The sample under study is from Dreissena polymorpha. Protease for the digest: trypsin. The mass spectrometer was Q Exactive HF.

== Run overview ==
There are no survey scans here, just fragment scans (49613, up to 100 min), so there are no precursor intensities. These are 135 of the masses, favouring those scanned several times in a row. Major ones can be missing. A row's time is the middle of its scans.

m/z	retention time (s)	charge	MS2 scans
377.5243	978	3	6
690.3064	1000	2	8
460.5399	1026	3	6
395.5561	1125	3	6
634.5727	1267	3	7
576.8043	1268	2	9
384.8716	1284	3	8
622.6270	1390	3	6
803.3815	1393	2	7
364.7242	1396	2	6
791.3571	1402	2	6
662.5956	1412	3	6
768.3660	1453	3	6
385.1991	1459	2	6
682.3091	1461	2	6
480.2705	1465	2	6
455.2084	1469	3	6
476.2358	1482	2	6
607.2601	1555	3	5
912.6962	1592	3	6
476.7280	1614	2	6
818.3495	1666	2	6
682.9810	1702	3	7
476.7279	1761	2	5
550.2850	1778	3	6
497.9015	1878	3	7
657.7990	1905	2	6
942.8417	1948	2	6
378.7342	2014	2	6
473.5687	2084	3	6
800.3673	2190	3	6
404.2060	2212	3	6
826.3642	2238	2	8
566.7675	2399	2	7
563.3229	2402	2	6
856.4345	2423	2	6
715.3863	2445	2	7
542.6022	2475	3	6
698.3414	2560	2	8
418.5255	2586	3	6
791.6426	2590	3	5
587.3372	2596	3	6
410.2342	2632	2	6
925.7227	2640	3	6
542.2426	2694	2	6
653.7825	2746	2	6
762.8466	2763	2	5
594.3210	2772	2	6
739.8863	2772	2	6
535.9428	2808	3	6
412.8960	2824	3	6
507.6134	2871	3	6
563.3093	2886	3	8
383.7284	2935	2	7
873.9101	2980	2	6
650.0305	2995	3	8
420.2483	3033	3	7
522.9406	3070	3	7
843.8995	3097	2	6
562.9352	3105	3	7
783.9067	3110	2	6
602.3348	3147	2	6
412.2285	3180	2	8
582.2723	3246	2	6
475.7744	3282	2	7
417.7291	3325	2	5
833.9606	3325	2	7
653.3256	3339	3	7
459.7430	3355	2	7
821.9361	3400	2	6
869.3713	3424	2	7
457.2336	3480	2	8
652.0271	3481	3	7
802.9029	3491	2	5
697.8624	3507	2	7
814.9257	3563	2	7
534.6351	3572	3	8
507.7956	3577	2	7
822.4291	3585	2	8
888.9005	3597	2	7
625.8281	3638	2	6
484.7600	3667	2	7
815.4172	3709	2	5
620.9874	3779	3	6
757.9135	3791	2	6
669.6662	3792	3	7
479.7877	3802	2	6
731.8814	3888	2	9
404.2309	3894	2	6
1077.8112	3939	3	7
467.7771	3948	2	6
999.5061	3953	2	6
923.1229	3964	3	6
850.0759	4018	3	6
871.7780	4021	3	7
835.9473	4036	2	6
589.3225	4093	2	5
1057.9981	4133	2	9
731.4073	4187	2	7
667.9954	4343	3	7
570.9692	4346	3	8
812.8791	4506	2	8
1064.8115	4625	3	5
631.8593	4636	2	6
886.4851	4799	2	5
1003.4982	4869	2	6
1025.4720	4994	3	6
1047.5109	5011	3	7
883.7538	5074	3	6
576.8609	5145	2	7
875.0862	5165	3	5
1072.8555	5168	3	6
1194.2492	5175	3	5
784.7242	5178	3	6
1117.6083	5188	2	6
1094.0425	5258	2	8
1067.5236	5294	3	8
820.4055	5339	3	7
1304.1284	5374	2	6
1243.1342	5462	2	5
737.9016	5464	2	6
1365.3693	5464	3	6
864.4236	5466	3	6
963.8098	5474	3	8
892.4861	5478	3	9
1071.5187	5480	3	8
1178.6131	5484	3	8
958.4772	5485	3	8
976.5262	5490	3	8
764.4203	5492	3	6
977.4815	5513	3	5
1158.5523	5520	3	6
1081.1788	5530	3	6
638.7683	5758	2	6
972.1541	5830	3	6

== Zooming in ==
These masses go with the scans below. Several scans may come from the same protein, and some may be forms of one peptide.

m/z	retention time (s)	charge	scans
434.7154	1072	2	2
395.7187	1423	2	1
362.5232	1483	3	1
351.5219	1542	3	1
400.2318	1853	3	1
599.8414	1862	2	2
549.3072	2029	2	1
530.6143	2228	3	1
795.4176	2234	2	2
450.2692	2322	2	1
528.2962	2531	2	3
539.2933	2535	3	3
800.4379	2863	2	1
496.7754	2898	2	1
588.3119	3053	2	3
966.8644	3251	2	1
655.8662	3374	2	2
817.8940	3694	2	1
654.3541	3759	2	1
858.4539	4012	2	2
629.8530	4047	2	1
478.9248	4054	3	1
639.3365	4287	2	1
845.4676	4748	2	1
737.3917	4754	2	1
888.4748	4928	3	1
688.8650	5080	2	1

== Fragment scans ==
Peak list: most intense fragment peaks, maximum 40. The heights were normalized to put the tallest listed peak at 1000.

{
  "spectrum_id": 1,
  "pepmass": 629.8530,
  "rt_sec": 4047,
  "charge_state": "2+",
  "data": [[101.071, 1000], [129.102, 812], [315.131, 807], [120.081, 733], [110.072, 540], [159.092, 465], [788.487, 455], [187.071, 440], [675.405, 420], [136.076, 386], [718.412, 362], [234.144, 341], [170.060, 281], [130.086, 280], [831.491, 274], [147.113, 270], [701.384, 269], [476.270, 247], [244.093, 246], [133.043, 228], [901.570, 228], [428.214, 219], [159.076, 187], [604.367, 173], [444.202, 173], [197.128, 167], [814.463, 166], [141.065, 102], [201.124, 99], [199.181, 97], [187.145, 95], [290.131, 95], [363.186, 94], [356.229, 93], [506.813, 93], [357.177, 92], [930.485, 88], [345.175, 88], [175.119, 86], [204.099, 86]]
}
Matched peaks: 147.113 [y1 +K], 234.144 [y2 +S], 363.186 [y3 +E], 476.270 [y4 +L], 718.412 [y6 +AK[Carbamyl]], 831.491 [y7 +L], 187.071 [b2 +AD], 315.131 [b3 +Q], 428.214 [b4 +L], 129.102 [y1-H2O], 130.086 [y1-NH3], 345.175 [y3-H2O], 701.384 [y6-NH3], 814.463 [y7-NH3], 159.076 [a2], 356.229 [internal LAK[Carbamyl]], 357.177 [internal DQL], 101.071 [imm. Q]
What it could be:
#1 ADQLLAK[Carbamyl]LESK [leaning]
Source protein: Uncharacterized protein (DPMN_036568, A0A9D4M9N4), if the peptide is right

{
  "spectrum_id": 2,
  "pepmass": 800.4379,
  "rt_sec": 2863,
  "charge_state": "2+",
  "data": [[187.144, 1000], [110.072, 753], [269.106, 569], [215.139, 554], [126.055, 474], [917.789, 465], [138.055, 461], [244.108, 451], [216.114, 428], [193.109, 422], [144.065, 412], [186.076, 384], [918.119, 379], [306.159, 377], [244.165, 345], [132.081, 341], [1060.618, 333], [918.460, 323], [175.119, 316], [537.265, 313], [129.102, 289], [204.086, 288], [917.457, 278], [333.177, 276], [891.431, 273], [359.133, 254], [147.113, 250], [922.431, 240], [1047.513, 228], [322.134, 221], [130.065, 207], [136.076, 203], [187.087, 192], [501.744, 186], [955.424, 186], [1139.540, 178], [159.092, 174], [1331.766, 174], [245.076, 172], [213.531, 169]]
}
Matched peaks: 147.113 [y1 +K], 244.165 [y2 +P], 1060.618 [y10], 1331.766 [y13 +ASL], 269.106 [b2 +HM], 501.744 [b9++], 537.265 [b10++ +A], 129.102 [y1-H2O], 322.134 [b3-H2O], 110.072 [imm. H]
What it could be:
#1 HMASLPEVHAIVAPK [fairly confident]
Source protein: Uncharacterized protein (DPMN_036568, A0A9D4M9N4)

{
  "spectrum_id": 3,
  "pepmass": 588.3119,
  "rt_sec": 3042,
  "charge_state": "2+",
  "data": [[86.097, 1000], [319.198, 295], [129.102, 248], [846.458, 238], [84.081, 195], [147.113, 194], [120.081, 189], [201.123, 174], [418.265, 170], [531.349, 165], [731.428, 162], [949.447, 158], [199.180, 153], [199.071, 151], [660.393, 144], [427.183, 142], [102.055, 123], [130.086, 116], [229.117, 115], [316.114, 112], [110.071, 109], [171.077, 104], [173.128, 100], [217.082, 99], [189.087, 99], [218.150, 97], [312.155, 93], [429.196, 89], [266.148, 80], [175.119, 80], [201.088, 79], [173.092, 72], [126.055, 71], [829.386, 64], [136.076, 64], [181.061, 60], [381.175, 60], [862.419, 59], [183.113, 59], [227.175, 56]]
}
Matched peaks: 175.119 [y1 +R], 862.419 [y8], 949.447 [y9 +S], 227.175 [b2 +LL], 199.180 [a2], 86.097 [imm. L/I]
What it could be:
#1 LLSTGNWTAGR [fairly confident]
Source protein: Methyltransferase domain-containing protein (DPMN_097580, A0A9D4LBD6)

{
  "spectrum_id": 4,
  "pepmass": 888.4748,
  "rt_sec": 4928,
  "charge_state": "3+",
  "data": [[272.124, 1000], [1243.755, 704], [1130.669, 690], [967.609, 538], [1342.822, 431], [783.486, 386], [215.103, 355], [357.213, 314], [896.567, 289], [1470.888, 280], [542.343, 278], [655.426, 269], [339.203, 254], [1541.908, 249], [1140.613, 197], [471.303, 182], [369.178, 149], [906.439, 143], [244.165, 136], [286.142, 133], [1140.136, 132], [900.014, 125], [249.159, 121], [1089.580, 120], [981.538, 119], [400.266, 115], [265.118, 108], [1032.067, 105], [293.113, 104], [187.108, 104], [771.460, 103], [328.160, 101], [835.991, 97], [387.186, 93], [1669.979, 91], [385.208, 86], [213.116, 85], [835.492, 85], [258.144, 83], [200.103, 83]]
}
Matched peaks: 244.165 [y2 +PK], 400.266 [y3 +R], 471.303 [y4 +A], 542.343 [y5 +A], 655.426 [y6 +L], 783.486 [y7 +Q], 896.567 [y8 +L], 967.609 [y9 +A], 1130.669 [y10 +Y], 1243.755 [y11 +L], 1342.822 [y12 +V], 1470.888 [y13 +Q], 1541.908 [y14 +A], 771.460 [y14++], 1669.979 [y15 +Q], 835.492 [y15++], 900.014 [y16++ +E], 981.538 [y17++ +Y], 1032.067 [y18++ +T], 1089.580 [y19++ +D], 215.103 [b2 +VD], 272.124 [b3 +G], 385.208 [b4 +L], 187.108 [a2], 357.213 [a4], 200.103 [internal QA], 265.118 [internal TY], 286.142 [internal DGL], 293.113 [internal YE], 328.160 [internal QAQ], 387.186 [internal DGLT], 835.991 [y15++ 13C]
What it could be:
#1 VDGLTDTYEQAQVLYALQLAARPK [confident]
Source protein: Uncharacterized protein (DPMN_036568, A0A9D4M9N4)

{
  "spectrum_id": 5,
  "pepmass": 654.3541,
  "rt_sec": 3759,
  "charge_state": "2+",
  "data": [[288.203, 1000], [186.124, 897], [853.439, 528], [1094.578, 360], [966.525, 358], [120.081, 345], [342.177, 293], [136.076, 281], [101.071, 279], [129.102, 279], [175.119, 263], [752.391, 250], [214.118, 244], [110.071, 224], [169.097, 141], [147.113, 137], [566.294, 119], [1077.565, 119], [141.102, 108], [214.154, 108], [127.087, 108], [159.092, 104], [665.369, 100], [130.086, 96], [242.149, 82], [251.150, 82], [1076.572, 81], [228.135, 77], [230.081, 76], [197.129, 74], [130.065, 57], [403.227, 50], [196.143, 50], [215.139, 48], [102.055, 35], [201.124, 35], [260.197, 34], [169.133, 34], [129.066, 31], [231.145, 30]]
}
Matched peaks: 175.119 [y1 +R], 288.203 [y2 +I], 403.227 [y3 +D], 566.294 [y4 +Y], 752.391 [y6 +SV], 853.439 [y7 +T], 966.525 [y8 +L], 1094.578 [y9 +Q], 214.118 [b2 +NV], 342.177 [b3 +Q], 1076.572 [y9-H2O], 1077.565 [y9-NH3], 186.124 [a2], 197.129 [internal LT-H2O], 214.154 [internal QL-CO], 215.139 [internal LT], 228.135 [internal VQ], 242.149 [internal QL], 101.071 [imm. Q], 136.076 [imm. Y]
What it could be:
#1 NVQLTSVYDIR [confident]
Source protein: Uncharacterized protein (DPMN_085285, A0A9D3YCG8)

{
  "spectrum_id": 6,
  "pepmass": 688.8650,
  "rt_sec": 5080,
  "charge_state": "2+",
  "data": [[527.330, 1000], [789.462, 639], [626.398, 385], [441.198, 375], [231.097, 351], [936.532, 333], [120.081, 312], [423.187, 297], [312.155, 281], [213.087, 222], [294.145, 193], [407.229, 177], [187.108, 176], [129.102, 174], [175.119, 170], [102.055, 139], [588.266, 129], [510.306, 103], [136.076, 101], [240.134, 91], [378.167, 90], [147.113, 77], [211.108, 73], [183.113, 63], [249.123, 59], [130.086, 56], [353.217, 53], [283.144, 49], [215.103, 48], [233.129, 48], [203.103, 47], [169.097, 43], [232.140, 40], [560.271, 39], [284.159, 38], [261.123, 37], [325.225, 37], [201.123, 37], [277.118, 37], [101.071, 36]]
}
Matched peaks: 175.119 [y1 +R], 527.330 [y5], 626.398 [y6 +V], 789.462 [y7 +Y], 936.532 [y8 +F], 211.108 [b2 +[Gln->pyro-Glu]-QV], 312.155 [b3 +T], 441.198 [b4 +E], 588.266 [b5 +F], 510.306 [y5-NH3], 294.145 [b3-H2O], 423.187 [b4-H2O], 183.113 [a2], 284.159 [a3], 560.271 [a5], 169.097 [internal PA], 201.123 [internal VT], 203.103 [internal TE-CO], 213.087 [internal TE-H2O], 231.097 [internal TE], 240.134 [internal PAA], 249.123 [internal EF-CO], 277.118 [internal EF], 353.217 [internal PAAI], 378.167 [internal TEF], 101.071 [imm. Q], 102.055 [imm. E], 120.081 [imm. F], 136.076 [imm. Y]
What it could be:
#1 [Gln->pyro-Glu]-QVTEFYVPAAIR [confident]
Source protein: Uncharacterized protein (DPMN_036568, A0A9D4M9N4)

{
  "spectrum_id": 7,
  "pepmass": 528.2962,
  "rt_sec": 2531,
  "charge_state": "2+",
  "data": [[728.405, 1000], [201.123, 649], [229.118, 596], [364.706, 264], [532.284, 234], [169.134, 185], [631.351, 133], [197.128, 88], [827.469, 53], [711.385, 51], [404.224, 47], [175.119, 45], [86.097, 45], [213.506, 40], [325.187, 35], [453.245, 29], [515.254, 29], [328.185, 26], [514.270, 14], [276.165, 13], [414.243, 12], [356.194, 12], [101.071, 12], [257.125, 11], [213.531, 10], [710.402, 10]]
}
Matched peaks: 175.119 [y1 +R], 276.165 [y2 +T], 404.224 [y3 +Q], 532.284 [y4 +Q], 631.351 [y5 +V], 728.405 [y6 +P], 364.706 [y6++], 827.469 [y7 +V], 414.243 [y7++], 229.118 [b2 +DL], 328.185 [b3 +V], 514.270 [y4-H2O], 515.254 [y4-NH3], 711.385 [y6-NH3], 356.194 [y6-NH3++], 201.123 [a2], 169.134 [internal VP-CO], 197.128 [internal VP], 257.125 [internal QQ], 325.187 [internal PVQ], 453.245 [internal PVQQ], 86.097 [imm. L/I], 101.071 [imm. Q]
What it could be:
#1 DLVPVQQTR [confident]
Source protein: Uncharacterized protein (DPMN_036568, A0A9D4M9N4)

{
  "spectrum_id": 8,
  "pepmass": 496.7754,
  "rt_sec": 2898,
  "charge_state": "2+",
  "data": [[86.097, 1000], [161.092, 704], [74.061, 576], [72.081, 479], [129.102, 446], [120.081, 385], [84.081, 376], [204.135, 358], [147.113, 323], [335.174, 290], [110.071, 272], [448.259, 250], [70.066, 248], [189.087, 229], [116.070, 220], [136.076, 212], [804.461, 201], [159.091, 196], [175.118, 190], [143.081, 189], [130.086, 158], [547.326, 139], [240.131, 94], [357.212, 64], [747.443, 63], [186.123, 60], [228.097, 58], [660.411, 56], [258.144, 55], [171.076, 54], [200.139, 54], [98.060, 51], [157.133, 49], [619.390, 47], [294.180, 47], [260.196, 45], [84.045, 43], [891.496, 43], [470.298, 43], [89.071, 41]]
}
Matched peaks: 147.113 [y1 +K], 204.135 [y2 +G], 335.174 [y3 +M], 448.259 [y4 +L], 547.326 [y5 +V], 660.411 [y6 +L], 747.443 [y7 +S], 804.461 [y8 +G], 891.496 [y9 +S], 189.087 [b2 +TS], 129.102 [y1-H2O], 130.086 [y1-NH3], 186.123 [y2-H2O], 171.076 [b2-H2O], 228.097 [b3-H2O], 74.061 [a1], 161.092 [a2], 258.144 [internal GSL], 357.212 [internal GSLV], 72.081 [imm. V], 84.081 [imm. K-NH3], 86.097 [imm. L/I]
What it could be:
#1 TSGSLVLMGK [confident]
Source protein: Uncharacterized protein (DPMN_085285, A0A9D3YCG8)

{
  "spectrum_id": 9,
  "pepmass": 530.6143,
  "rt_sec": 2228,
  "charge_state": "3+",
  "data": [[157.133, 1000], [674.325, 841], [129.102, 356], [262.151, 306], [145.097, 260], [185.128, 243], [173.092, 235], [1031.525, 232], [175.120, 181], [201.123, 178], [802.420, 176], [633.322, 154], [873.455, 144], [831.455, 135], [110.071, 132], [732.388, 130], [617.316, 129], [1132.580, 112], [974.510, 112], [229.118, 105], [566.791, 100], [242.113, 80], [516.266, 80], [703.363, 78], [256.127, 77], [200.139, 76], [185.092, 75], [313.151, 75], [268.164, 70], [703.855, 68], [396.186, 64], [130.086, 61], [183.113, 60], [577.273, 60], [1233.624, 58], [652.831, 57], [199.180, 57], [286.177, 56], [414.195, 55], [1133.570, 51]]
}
Matched peaks: 175.120 [y1 +R], 262.151 [y2 +S], 577.273 [y4 +WE], 674.325 [y5 +P], 802.420 [y6 +K], 873.455 [y7 +A], 974.510 [y8 +T], 1031.525 [y9 +G], 516.266 [y9++], 1132.580 [y10 +T], 566.791 [y10++], 1233.624 [y11 +T], 617.316 [y11++], 652.831 [y12++ +A], 703.363 [y13++ +T], 185.128 [b2 +AI], 286.177 [b3 +T], 268.164 [b3-H2O], 157.133 [a2], 145.097 [internal TA-CO], 173.092 [internal TA], 200.139 [internal AK]
What it could be:
#1 AITATTGTAKPWESR [confident]
Source protein: Uncharacterized protein (DPMN_036568, A0A9D4M9N4)

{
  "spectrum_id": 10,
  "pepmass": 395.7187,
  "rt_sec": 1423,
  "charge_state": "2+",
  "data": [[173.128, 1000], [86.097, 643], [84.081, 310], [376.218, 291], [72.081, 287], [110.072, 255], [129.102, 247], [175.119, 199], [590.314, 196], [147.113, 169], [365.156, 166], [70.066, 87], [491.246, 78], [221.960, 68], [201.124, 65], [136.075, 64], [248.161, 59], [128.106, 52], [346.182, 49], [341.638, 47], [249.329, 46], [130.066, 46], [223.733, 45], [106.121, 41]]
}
Matched peaks: 147.113 [y1 +K], 248.161 [y2 +T], 376.218 [y4 +AG], 491.246 [y5 +D], 590.314 [y6 +V], 201.124 [b2 +SI], 129.102 [y1-H2O], 173.128 [a2], 72.081 [imm. V], 84.081 [imm. K-NH3], 86.097 [imm. L/I]
What it could be:
#1 SIVDAGTK [confident]
Source protein: Uncharacterized protein (DPMN_036568, A0A9D4M9N4)

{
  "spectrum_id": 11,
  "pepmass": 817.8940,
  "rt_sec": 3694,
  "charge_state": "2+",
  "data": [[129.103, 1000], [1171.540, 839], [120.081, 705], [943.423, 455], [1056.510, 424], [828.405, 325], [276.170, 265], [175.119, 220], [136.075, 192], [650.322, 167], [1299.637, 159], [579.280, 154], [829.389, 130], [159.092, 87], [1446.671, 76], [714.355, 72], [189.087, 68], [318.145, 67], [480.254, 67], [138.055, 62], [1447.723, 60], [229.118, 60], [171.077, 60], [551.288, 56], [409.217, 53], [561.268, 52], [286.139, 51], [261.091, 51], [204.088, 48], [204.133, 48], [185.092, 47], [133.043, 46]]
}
Matched peaks: 175.119 [y1 +R], 409.217 [y3 +SF], 480.254 [y4 +A], 551.288 [y5 +A], 714.355 [y6 +Y], 828.405 [y7 +N], 943.423 [y8 +D], 1056.510 [y9 +I], 1171.540 [y10 +D], 1299.637 [y11 +K], 650.322 [y11++], 189.087 [b2 +ST], 579.280 [b5 +FKD], 171.077 [b2-H2O], 318.145 [b3-H2O], 561.268 [b5-H2O], 229.118 [internal DI], 276.170 [internal FK], 120.081 [imm. F], 136.075 [imm. Y]
What it could be:
#1 STFKDIDNYAASFR [confident]
Source protein: Uncharacterized protein (DPMN_085285, A0A9D3YCG8)

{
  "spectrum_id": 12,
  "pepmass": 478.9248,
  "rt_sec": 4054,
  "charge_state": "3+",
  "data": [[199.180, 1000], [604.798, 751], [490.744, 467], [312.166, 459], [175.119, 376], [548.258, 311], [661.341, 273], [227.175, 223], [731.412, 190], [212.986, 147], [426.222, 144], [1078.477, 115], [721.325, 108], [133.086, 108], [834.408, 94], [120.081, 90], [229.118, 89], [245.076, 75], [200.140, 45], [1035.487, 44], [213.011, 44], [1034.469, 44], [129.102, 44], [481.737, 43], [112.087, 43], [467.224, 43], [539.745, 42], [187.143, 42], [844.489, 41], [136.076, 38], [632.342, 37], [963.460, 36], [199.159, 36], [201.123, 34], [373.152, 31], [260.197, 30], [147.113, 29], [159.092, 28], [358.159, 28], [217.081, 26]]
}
Matched peaks: 175.119 [y1 +R], 467.224 [y3 +YE], 312.166 [y4++ +R], 426.222 [y6++ +LD], 490.744 [y7++ +E], 548.258 [y8++ +D], 604.798 [y9++ +I], 661.341 [y10++ +L], 227.175 [b2 +LL], 721.325 [y5-NH3], 834.408 [y6-NH3], 963.460 [y7-NH3], 481.737 [y7-H2O++], 1078.477 [y8-NH3], 539.745 [y8-NH3++], 199.180 [a2], 201.123 [internal ID-CO], 217.081 [internal DE-CO], 229.118 [internal ID], 245.076 [internal DE], 358.159 [internal IDE], 112.087 [imm. R-NH3], 136.076 [imm. Y]
What it could be:
#1 LLIDELDRYER [confident]
Source protein: Methyltransferase domain-containing protein (DPMN_097580, A0A9D4LBD6)

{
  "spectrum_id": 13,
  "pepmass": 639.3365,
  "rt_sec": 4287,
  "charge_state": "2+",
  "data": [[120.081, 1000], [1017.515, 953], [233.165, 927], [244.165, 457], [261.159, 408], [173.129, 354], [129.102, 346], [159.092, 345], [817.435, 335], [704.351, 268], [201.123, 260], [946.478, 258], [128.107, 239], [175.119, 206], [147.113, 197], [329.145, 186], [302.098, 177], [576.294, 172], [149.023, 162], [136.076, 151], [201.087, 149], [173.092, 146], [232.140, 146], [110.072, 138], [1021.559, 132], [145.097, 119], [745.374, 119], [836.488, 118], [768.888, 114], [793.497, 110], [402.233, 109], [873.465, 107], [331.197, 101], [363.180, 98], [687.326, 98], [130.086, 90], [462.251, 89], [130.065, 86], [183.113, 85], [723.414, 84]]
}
Matched peaks: 175.119 [y1 +R], 232.140 [y2 +G], 363.180 [y3 +M], 462.251 [y4 +V], 576.294 [y5 +N], 704.351 [y6 +Q], 817.435 [y7 +L], 946.478 [y8 +E], 1017.515 [y9 +A], 261.159 [b2 +FI], 687.326 [y6-NH3], 233.165 [a2], 173.092 [internal AE-CO], 201.087 [internal AE], 120.081 [imm. F]
What it could be:
#1 FIAELQNVMGR [confident]
Source protein: Prolyl endopeptidase (DPMN_021458, A0A9D4S9Z4)

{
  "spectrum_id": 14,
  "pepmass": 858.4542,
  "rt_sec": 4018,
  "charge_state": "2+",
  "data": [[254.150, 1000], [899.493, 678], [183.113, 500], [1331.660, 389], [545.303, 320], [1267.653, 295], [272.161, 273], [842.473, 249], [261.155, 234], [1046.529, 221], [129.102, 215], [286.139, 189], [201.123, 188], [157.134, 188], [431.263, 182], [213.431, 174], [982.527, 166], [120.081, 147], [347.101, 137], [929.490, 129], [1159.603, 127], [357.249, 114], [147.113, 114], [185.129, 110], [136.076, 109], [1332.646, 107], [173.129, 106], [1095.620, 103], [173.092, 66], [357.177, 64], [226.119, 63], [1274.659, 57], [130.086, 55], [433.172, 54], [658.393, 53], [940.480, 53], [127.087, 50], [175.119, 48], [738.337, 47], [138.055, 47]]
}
Matched peaks: 147.113 [y1 +K], 261.155 [y2 +N], 431.263 [y4 +GL], 545.303 [y5 +N], 658.393 [y6 +I], 842.473 [y8 +PS], 899.493 [y9 +G], 1046.529 [y10 +M[Oxidation]], 1159.603 [y11 +L], 1331.660 [y13 +GD], 201.123 [b2 +VT], 272.161 [b3 +A], 129.102 [y1-H2O], 130.086 [y1-NH3], 982.527 [y10-CH4SO], 1095.620 [y11-CH4SO], 183.113 [b2-H2O], 254.150 [b3-H2O], 173.129 [a2], 157.134 [internal AI-CO], 173.092 [internal TA], 185.129 [internal AI], 286.139 [internal IGD], 357.177 [internal AIGD], 433.172 [internal GDLM[Oxidation]]
What it could be:
#1 VTAIGDLM[Oxidation]GPSINGLNK [confident]
Source protein: Uncharacterized protein (DPMN_036568, A0A9D4M9N4)

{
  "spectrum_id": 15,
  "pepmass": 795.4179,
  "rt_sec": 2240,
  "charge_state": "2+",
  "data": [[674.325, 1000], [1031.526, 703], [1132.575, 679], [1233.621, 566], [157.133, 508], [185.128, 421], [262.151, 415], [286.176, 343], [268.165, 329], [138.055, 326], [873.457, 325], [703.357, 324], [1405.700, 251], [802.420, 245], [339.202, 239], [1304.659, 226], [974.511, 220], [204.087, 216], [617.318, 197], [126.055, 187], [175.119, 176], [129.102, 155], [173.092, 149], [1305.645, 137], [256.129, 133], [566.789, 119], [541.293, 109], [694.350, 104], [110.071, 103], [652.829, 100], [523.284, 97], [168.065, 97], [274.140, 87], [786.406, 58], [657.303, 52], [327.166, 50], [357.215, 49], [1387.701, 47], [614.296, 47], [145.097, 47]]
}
The same neutral mass as scan 9, at another charge and at about the same time. Recurring here: scan 9's y8, y9, y10, y10++, y11, y11++, y12++ and y13++.
Matched peaks: 175.119 [y1 +R], 262.151 [y2 +S], 674.325 [y5 +PWE], 802.420 [y6 +K], 873.457 [y7 +A], 974.511 [y8 +T], 1031.526 [y9 +G], 1132.575 [y10 +T], 566.789 [y10++], 1233.621 [y11 +T], 617.318 [y11++], 1304.659 [y12 +A], 652.829 [y12++], 1405.700 [y13 +T], 703.357 [y13++], 185.128 [b2 +AI], 286.176 [b3 +T], 357.215 [b4 +A], 657.303 [y5-NH3], 1387.701 [y13-H2O], 694.350 [y13-H2O++], 268.165 [b3-H2O], 339.202 [b4-H2O], 541.293 [b6-H2O], 157.133 [a2], 786.406 [precursor-H2O++], 145.097 [internal TA-CO], 173.092 [internal TA], 256.129 [internal TAT-H2O], 274.140 [internal TAT]
What it could be:
#1 AITATTGTAKPWESR [confident]
Source protein: Uncharacterized protein (DPMN_036568, A0A9D4M9N4)

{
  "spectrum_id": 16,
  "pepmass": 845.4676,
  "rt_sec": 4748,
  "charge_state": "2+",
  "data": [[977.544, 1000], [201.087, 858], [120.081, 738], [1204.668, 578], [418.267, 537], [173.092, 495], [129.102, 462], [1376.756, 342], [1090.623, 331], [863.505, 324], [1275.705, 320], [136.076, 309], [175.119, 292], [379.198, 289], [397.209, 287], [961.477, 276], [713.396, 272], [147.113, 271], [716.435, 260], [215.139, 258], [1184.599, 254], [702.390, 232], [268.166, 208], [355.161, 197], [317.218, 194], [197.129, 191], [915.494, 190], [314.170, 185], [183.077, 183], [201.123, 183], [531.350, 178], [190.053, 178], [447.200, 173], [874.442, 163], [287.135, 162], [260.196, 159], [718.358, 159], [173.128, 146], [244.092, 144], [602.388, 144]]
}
Matched peaks: 147.113 [y1 +K], 260.196 [y2 +L], 317.218 [y3 +G], 418.267 [y4 +T], 531.350 [y5 +I], 602.388 [y6 +A], 716.435 [y7 +N], 863.505 [y8 +F], 977.544 [y9 +N], 1090.623 [y10 +I], 1204.668 [y11 +N], 1275.705 [y12 +A], 1376.756 [y13 +T], 201.087 [b2 +EA], 314.170 [b3 +I], 129.102 [y1-H2O], 183.077 [b2-H2O], 397.209 [b4-H2O], 173.092 [a2], 197.129 [internal IT-H2O], 215.139 [internal IT], 287.135 [internal TAN], 447.200 [internal NFNA], 120.081 [imm. F]
What it could be:
#1 EAITANINFNAITGLK [fairly confident]
Source protein: Uncharacterized protein (DPMN_085285, A0A9D3YCG8)

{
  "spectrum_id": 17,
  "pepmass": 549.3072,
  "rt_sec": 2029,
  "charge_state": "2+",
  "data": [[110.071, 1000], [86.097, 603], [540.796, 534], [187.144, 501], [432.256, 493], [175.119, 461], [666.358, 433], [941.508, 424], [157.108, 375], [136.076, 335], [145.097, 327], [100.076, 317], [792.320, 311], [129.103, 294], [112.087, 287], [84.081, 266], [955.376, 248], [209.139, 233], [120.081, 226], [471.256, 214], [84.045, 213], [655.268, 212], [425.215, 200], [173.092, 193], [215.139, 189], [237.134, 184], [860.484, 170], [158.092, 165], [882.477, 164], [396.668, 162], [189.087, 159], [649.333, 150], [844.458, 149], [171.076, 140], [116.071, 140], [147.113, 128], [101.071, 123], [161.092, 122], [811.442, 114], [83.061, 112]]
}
Matched peaks: 175.119 [y1 +R], 432.256 [y4 +ISG], 844.458 [y8], 941.508 [y9 +P], 471.256 [y9++], 666.358 [b6], 157.108 [y1-H2O], 158.092 [y1-NH3], 237.134 [b2-NH3], 649.333 [b6-NH3], 540.796 [precursor-NH3++], 86.097 [imm. L/I], 112.087 [imm. R-NH3]
What it could be:
#1 RPPSLDISGR [fairly confident]
Source protein: Vitellinogen open beta-sheet domain-containing protein (DPMN_057006, A0A9D4CUS9)

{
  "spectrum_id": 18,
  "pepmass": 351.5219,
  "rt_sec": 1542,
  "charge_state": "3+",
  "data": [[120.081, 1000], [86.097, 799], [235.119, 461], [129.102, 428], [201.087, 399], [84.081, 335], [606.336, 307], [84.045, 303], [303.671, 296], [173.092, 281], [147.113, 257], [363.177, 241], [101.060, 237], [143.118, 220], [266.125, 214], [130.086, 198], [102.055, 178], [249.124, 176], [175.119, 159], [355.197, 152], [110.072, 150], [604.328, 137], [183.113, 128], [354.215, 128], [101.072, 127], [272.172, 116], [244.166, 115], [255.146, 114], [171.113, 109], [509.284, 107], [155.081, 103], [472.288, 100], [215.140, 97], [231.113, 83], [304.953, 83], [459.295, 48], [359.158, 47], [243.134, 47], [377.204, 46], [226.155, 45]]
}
Matched peaks: 147.113 [y1 +K], 244.166 [y2 +P], 509.284 [y4 +HQ], 255.146 [y4++], 606.336 [y5 +P], 303.671 [y5++], 377.204 [y6++ +F], 171.113 [b2 +VA], 129.102 [y1-H2O], 130.086 [y1-NH3], 226.155 [y2-H2O], 354.215 [y3-H2O], 355.197 [y3-NH3], 143.118 [a2], 363.177 [internal PHQ], 84.045 [imm. E-H2O], 84.081 [imm. K-NH3], 101.072 [imm. Q], 102.055 [imm. E], 110.072 [imm. H], 120.081 [imm. F]
What it could be:
#1 VAEFPHQPK [confident]
Source protein: Prolyl endopeptidase (DPMN_021458, A0A9D4S9Z4)

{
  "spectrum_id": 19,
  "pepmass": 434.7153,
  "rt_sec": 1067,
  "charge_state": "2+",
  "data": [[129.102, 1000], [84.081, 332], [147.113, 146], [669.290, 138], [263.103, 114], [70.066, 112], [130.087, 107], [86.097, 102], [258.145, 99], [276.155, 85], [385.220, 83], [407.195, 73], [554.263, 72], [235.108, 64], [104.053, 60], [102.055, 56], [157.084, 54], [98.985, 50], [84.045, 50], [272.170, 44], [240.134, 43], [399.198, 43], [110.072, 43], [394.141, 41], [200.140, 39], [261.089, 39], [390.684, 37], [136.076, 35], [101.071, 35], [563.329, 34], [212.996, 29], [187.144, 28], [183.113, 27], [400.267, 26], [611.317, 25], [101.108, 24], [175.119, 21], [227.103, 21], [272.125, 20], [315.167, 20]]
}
Matched peaks: 147.113 [y1 +K], 276.155 [y2 +E], 407.195 [y3 +M], 554.263 [y4 +F], 669.290 [y5 +D], 399.198 [y6++ +K], 200.140 [b2 +AK], 315.167 [b3 +D], 129.102 [y1-H2O], 130.087 [y1-NH3], 258.145 [y2-H2O], 390.684 [y6-NH3++], 183.113 [b2-NH3], 394.141 [internal DFM], 84.045 [imm. E-H2O], 84.081 [imm. K-NH3], 101.108 [imm. K], 102.055 [imm. E], 104.053 [imm. M]
What it could be:
#1 AKDFMEK [confident]
Source protein: Uncharacterized protein (DPMN_036568, A0A9D4M9N4)
Looks chimeric with: RVEPEQYKPR [z=3] - 175.119 [y1], 272.170 [y2], 385.220 [b3], 400.267 [y3], 563.329 [y4], 611.317 [b5]

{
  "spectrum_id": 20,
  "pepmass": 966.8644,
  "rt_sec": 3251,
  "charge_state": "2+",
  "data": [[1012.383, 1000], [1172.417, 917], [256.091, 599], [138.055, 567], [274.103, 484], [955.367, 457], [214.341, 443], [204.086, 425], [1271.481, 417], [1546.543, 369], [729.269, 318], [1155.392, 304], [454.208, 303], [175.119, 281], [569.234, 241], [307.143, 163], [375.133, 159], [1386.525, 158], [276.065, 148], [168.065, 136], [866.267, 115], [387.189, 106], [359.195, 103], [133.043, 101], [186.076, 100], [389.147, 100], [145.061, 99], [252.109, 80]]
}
Matched peaks: 307.143 [y2 +C[Carbamidomethyl]K], 454.208 [y3 +F], 569.234 [y4 +D], 729.269 [y5 +C[Carbamidomethyl]], 955.367 [y7 +PE], 1012.383 [y8 +G], 1172.417 [y9 +C[Carbamidomethyl]], 1271.481 [y10 +V], 1386.525 [y11 +D], 1546.543 [y12 +C[Carbamidomethyl]], 145.061 [b2 +GS], 274.103 [b3 +E], 387.189 [b4 +I], 1155.392 [y9-NH3], 256.091 [b3-H2O], 359.195 [a4], 276.065 [internal C[Carbamidomethyl]D], 375.133 [internal C[Carbamidomethyl]DV], 389.147 [internal IC[Carbamidomethyl]D], 133.043 [imm. C(cam)]
What it could be:
#1 GSEIC[Carbamidomethyl]DVC[Carbamidomethyl]GPEC[Carbamidomethyl]DFC[Carbamidomethyl]K [confident]
Source protein: Uncharacterized protein (DPMN_036568, A0A9D4M9N4)

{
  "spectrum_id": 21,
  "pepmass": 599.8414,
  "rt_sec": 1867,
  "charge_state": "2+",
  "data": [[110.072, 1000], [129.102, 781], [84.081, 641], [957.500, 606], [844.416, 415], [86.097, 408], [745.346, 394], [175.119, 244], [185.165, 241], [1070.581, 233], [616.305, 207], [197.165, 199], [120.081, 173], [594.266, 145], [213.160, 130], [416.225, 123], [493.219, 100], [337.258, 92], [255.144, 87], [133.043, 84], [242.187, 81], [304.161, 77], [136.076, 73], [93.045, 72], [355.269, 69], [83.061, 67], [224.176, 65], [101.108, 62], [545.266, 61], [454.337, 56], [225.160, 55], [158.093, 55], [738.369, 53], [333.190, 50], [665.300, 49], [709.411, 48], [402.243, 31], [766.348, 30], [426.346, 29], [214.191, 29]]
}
Matched peaks: 175.119 [y1 +R], 416.225 [y4 +GSP], 545.266 [y5 +E], 616.305 [y6 +A], 745.346 [y7 +E], 844.416 [y8 +V], 957.500 [y9 +L], 1070.581 [y10 +L], 242.187 [b2 +KL], 355.269 [b3 +L], 454.337 [b4 +V], 158.093 [y1-NH3], 255.144 [y2-NH3], 224.176 [b2-H2O], 225.160 [b2-NH3], 337.258 [b3-H2O], 101.108 [a1], 214.191 [a2], 426.346 [a4], 185.165 [internal LV-CO], 213.160 [internal LV], 84.081 [imm. K-NH3], 86.097 [imm. L/I]
What it could be:
#1 KLLVEAEGSPR [confident]
Source protein: Uncharacterized protein (DPMN_036568, A0A9D4M9N4)

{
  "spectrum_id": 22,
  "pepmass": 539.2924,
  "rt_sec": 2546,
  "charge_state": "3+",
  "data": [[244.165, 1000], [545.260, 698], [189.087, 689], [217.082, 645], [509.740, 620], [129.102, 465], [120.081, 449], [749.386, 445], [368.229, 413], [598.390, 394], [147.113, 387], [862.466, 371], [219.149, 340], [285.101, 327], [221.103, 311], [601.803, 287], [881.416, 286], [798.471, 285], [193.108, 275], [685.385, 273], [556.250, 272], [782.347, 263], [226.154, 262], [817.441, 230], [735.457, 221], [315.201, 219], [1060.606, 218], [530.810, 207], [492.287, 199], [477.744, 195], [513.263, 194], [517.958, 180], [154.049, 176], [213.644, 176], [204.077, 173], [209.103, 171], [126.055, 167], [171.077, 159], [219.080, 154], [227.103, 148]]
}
Relative to scan 2, this peptide measures about 15.99 Da heavier. The peaks in common include scan 2's y1, y2 and y10. Shifted by that mass, divided by the ion's charge: scan 2's b2 to 285.101, b9++ to 509.740, b10++ to 545.260.
Matched peaks: 147.113 [y1 +K], 244.165 [y2 +P], 315.201 [y3 +A], 598.390 [y6 +AIV], 368.229 [y7++ +H], 1060.606 [y10 +PEV], 530.810 [y10++], 285.101 [b2 +HM[Oxidation]], 556.250 [b5 +ASL], 782.347 [b7 +PE], 881.416 [b8 +V], 509.740 [b9++ +H], 545.260 [b10++ +A], 601.803 [b11++ +I], 129.102 [y1-H2O], 226.154 [y2-H2O], 221.103 [b2-CH4SO], 517.958 [precursor-CH4SO+++], 209.103 [internal HA], 219.080 [internal M[Oxidation]A], 227.103 [internal PE]
What it could be:
#1 HM[Oxidation]ASLPEVHAIVAPK [confident]
Source protein: Uncharacterized protein (DPMN_036568, A0A9D4M9N4)

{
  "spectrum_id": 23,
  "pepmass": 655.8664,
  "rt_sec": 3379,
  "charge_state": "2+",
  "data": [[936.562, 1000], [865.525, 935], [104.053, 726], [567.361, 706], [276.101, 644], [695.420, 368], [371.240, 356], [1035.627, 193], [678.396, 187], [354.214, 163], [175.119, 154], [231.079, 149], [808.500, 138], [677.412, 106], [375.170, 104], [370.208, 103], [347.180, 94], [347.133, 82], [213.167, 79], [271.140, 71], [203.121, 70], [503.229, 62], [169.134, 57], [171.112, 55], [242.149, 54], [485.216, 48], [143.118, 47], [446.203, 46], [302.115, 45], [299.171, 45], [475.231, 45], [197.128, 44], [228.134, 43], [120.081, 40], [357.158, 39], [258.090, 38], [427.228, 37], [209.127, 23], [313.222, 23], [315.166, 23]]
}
Matched peaks: 175.119 [y1 +R], 371.240 [y3 +PV], 567.361 [y5 +PV], 695.420 [y6 +Q], 808.500 [y7 +I], 865.525 [y8 +G], 936.562 [y9 +A], 1035.627 [y10 +V], 276.101 [b3 +SGM], 375.170 [b4 +V], 446.203 [b5 +A], 503.229 [b6 +G], 354.214 [y3-NH3], 678.396 [y6-NH3], 258.090 [b3-H2O], 357.158 [b4-H2O], 485.216 [b6-H2O], 475.231 [a6], 143.118 [internal VA-CO], 169.134 [internal PV-CO], 171.112 [internal VA], 197.128 [internal PV], 228.134 [internal VAG], 242.149 [internal IQ], 299.171 [internal GIQ], 370.208 [internal AGIQ], 104.053 [imm. M]
What it could be:
#1 SGMVAGIQPVPVR [confident]
Source protein: Uncharacterized protein (DPMN_036568, A0A9D4M9N4)

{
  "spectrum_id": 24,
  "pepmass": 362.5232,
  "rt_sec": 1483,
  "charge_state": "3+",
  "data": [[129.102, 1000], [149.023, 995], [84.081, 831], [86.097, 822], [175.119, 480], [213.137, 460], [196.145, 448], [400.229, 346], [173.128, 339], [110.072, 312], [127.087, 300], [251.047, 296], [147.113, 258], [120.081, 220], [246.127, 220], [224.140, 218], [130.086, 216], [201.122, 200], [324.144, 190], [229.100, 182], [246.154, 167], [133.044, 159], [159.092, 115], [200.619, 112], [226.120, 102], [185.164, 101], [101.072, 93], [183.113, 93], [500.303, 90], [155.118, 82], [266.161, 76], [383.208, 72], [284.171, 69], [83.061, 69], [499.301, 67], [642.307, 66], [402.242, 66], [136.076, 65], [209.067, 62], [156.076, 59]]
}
Matched peaks: none made
What it could be: none found

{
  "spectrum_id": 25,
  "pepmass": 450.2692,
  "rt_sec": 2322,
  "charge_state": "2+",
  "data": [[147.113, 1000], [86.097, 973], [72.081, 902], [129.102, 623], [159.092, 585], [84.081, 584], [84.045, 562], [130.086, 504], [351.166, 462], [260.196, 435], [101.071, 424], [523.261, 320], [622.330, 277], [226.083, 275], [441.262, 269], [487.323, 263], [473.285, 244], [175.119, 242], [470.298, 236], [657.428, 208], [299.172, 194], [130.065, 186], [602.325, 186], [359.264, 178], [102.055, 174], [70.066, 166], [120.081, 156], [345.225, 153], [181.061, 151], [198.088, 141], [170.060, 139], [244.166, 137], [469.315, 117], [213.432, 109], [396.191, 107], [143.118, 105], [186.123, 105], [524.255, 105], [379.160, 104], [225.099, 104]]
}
Matched peaks: 147.113 [y1 +K], 260.196 [y2 +L], 359.264 [y3 +V], 487.323 [y4 +Q], 244.166 [y4++], 657.428 [y6 +GL], 129.102 [y1-H2O], 130.086 [y1-NH3], 469.315 [y4-H2O], 470.298 [y4-NH3], 225.099 [b2-H2O], 226.083 [b2-NH3], 396.191 [b4-NH3], 523.261 [b5-H2O], 622.330 [b6-H2O], 101.071 [a1], 441.262 [precursor-H2O++], 299.172 [internal GLQ], 72.081 [imm. V], 84.045 [imm. Q-NH3], 84.081 [imm. K-NH3], 86.097 [imm. L/I]
What it could be:
#1 QNGLQVLK [confident]
Source protein: Uncharacterized protein (DPMN_036568, A0A9D4M9N4)

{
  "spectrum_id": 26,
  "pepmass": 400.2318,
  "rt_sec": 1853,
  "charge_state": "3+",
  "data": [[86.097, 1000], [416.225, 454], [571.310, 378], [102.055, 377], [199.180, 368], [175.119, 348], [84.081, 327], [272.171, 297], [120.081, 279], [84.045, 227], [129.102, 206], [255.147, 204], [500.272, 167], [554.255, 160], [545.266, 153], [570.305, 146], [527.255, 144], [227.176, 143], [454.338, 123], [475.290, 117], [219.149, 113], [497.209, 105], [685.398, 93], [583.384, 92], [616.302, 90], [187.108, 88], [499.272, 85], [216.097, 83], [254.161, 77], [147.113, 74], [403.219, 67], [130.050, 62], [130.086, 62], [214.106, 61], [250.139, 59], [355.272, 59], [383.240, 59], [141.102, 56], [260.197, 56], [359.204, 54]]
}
The same neutral mass as scan 21, in a different charge state and at about the same time. Shared peaks include scan 21's b3, b4, y1, y4, y5 and y6.
Matched peaks: 175.119 [y1 +R], 272.171 [y2 +P], 359.204 [y3 +S], 416.225 [y4 +G], 545.266 [y5 +E], 616.302 [y6 +A], 355.272 [b3 +KLL], 454.338 [b4 +V], 583.384 [b5 +E], 254.161 [y2-H2O], 255.147 [y2-NH3], 527.255 [y5-H2O], 199.180 [internal LL-CO], 227.176 [internal LL], 84.045 [imm. E-H2O], 84.081 [imm. K-NH3], 86.097 [imm. L/I], 102.055 [imm. E]
What it could be:
#1 KLLVEAEGSPR [confident]
Source protein: Uncharacterized protein (DPMN_036568, A0A9D4M9N4)

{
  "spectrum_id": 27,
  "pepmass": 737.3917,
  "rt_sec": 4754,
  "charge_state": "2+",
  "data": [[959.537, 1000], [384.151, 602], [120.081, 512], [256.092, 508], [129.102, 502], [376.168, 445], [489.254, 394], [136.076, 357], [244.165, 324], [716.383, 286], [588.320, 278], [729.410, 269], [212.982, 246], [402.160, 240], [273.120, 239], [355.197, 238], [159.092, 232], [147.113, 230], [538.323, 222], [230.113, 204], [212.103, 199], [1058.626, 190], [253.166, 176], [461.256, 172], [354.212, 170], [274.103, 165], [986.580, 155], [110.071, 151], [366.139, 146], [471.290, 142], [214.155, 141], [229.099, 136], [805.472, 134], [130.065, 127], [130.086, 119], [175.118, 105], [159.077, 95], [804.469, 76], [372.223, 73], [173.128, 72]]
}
Matched peaks: 147.113 [y1 +K], 244.165 [y2 +P], 372.223 [y3 +Q], 471.290 [y4 +V], 959.537 [y8], 274.103 [b3 +DGT], 402.160 [b4 +Q], 129.102 [y1-H2O], 130.086 [y1-NH3], 354.212 [y3-H2O], 355.197 [y3-NH3], 256.092 [b3-H2O], 384.151 [b4-H2O], 159.077 [internal GT], 212.103 [internal TQ-H2O], 229.099 [internal PM], 230.113 [internal TQ], 376.168 [internal PMF], 489.254 [internal IPMF], 588.320 [internal PMFIV], 716.383 [internal PMFIVQ], 120.081 [imm. F]
What it could be:
#1 DGTQIPMFIVQPK [confident]
Source protein: Prolyl endopeptidase (DPMN_021458, A0A9D4S9Z4)

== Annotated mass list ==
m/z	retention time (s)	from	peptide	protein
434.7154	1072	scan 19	AKDFMEK	Uncharacterized protein (A0A9D4M9N4)
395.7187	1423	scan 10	SIVDAGTK	Uncharacterized protein (A0A9D4M9N4)
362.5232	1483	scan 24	unassigned	-
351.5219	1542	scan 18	VAEFPHQPK	Prolyl endopeptidase (A0A9D4S9Z4)
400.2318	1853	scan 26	KLLVEAEGSPR	Uncharacterized protein (A0A9D4M9N4)
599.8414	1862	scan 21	KLLVEAEGSPR	Uncharacterized protein (A0A9D4M9N4)
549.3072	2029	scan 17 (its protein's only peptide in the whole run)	RPPSLDISGR	Vitellinogen open beta-sheet domain-containing protein (A0A9D4CUS9) (rests on one peptide)
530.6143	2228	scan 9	AITATTGTAKPWESR	Uncharacterized protein (A0A9D4M9N4)
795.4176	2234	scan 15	AITATTGTAKPWESR	Uncharacterized protein (A0A9D4M9N4)
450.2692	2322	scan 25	QNGLQVLK	Uncharacterized protein (A0A9D4M9N4)
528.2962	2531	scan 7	DLVPVQQTR	Uncharacterized protein (A0A9D4M9N4)
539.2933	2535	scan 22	HM[Oxidation]ASLPEVHAIVAPK	Uncharacterized protein (A0A9D4M9N4)
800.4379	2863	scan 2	HMASLPEVHAIVAPK	Uncharacterized protein (A0A9D4M9N4)
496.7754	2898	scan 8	TSGSLVLMGK	Uncharacterized protein (A0A9D3YCG8)
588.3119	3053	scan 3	LLSTGNWTAGR	Methyltransferase domain-containing protein (A0A9D4LBD6)
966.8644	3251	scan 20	GSEIC[Carbamidomethyl]DVC[Carbamidomethyl]GPEC[Carbamidomethyl]DFC[Carbamidomethyl]K	Uncharacterized protein (A0A9D4M9N4)
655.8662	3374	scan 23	SGMVAGIQPVPVR	Uncharacterized protein (A0A9D4M9N4)
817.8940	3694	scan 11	STFKDIDNYAASFR	Uncharacterized protein (A0A9D3YCG8)
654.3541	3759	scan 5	NVQLTSVYDIR	Uncharacterized protein (A0A9D3YCG8)
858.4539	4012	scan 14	VTAIGDLM[Oxidation]GPSINGLNK	Uncharacterized protein (A0A9D4M9N4)
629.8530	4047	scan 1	ADQLLAK[Carbamyl]LESK (uncertain)	Uncharacterized protein (A0A9D4M9N4), if the peptide is right
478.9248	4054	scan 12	LLIDELDRYER	Methyltransferase domain-containing protein (A0A9D4LBD6)
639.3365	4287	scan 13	FIAELQNVMGR	Prolyl endopeptidase (A0A9D4S9Z4)
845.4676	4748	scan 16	EAITANINFNAITGLK	Uncharacterized protein (A0A9D3YCG8)
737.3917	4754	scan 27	DGTQIPMFIVQPK	Prolyl endopeptidase (A0A9D4S9Z4)
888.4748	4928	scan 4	VDGLTDTYEQAQVLYALQLAARPK	Uncharacterized protein (A0A9D4M9N4)
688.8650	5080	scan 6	[Gln->pyro-Glu]-QVTEFYVPAAIR	Uncharacterized protein (A0A9D4M9N4)

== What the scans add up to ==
- Scans 2, 4, 6, 7, 9, 10, 14, 15, 19, 20, 21, 22, 23, 25 and 26: 12 peptides of Uncharacterized protein (DPMN_036568, A0A9D4M9N4). These scans cover residues 37-60, 224-234, 271-287, 327-333, 459-482, 494-501, 506-520, 544-551, 739-751 and 761-788 of its 789 residues. Scan 1 may belong here too.
- Scans 3 and 12: 2 peptides of Methyltransferase domain-containing protein (DPMN_097580, A0A9D4LBD6). These scans cover residues 40-50 and 72-82 of its 404 residues.
- Scans 5, 8, 11 and 16: 4 peptides of Uncharacterized protein (DPMN_085285, A0A9D3YCG8). These scans cover residues 19-29, 365-380, 495-508 and 625-634 of its 822 residues.
- Scans 13, 18 and 27: 3 peptides of Prolyl endopeptidase (DPMN_021458, A0A9D4S9Z4). These scans cover residues 220-228, 441-453 and 646-656 of its 704 residues.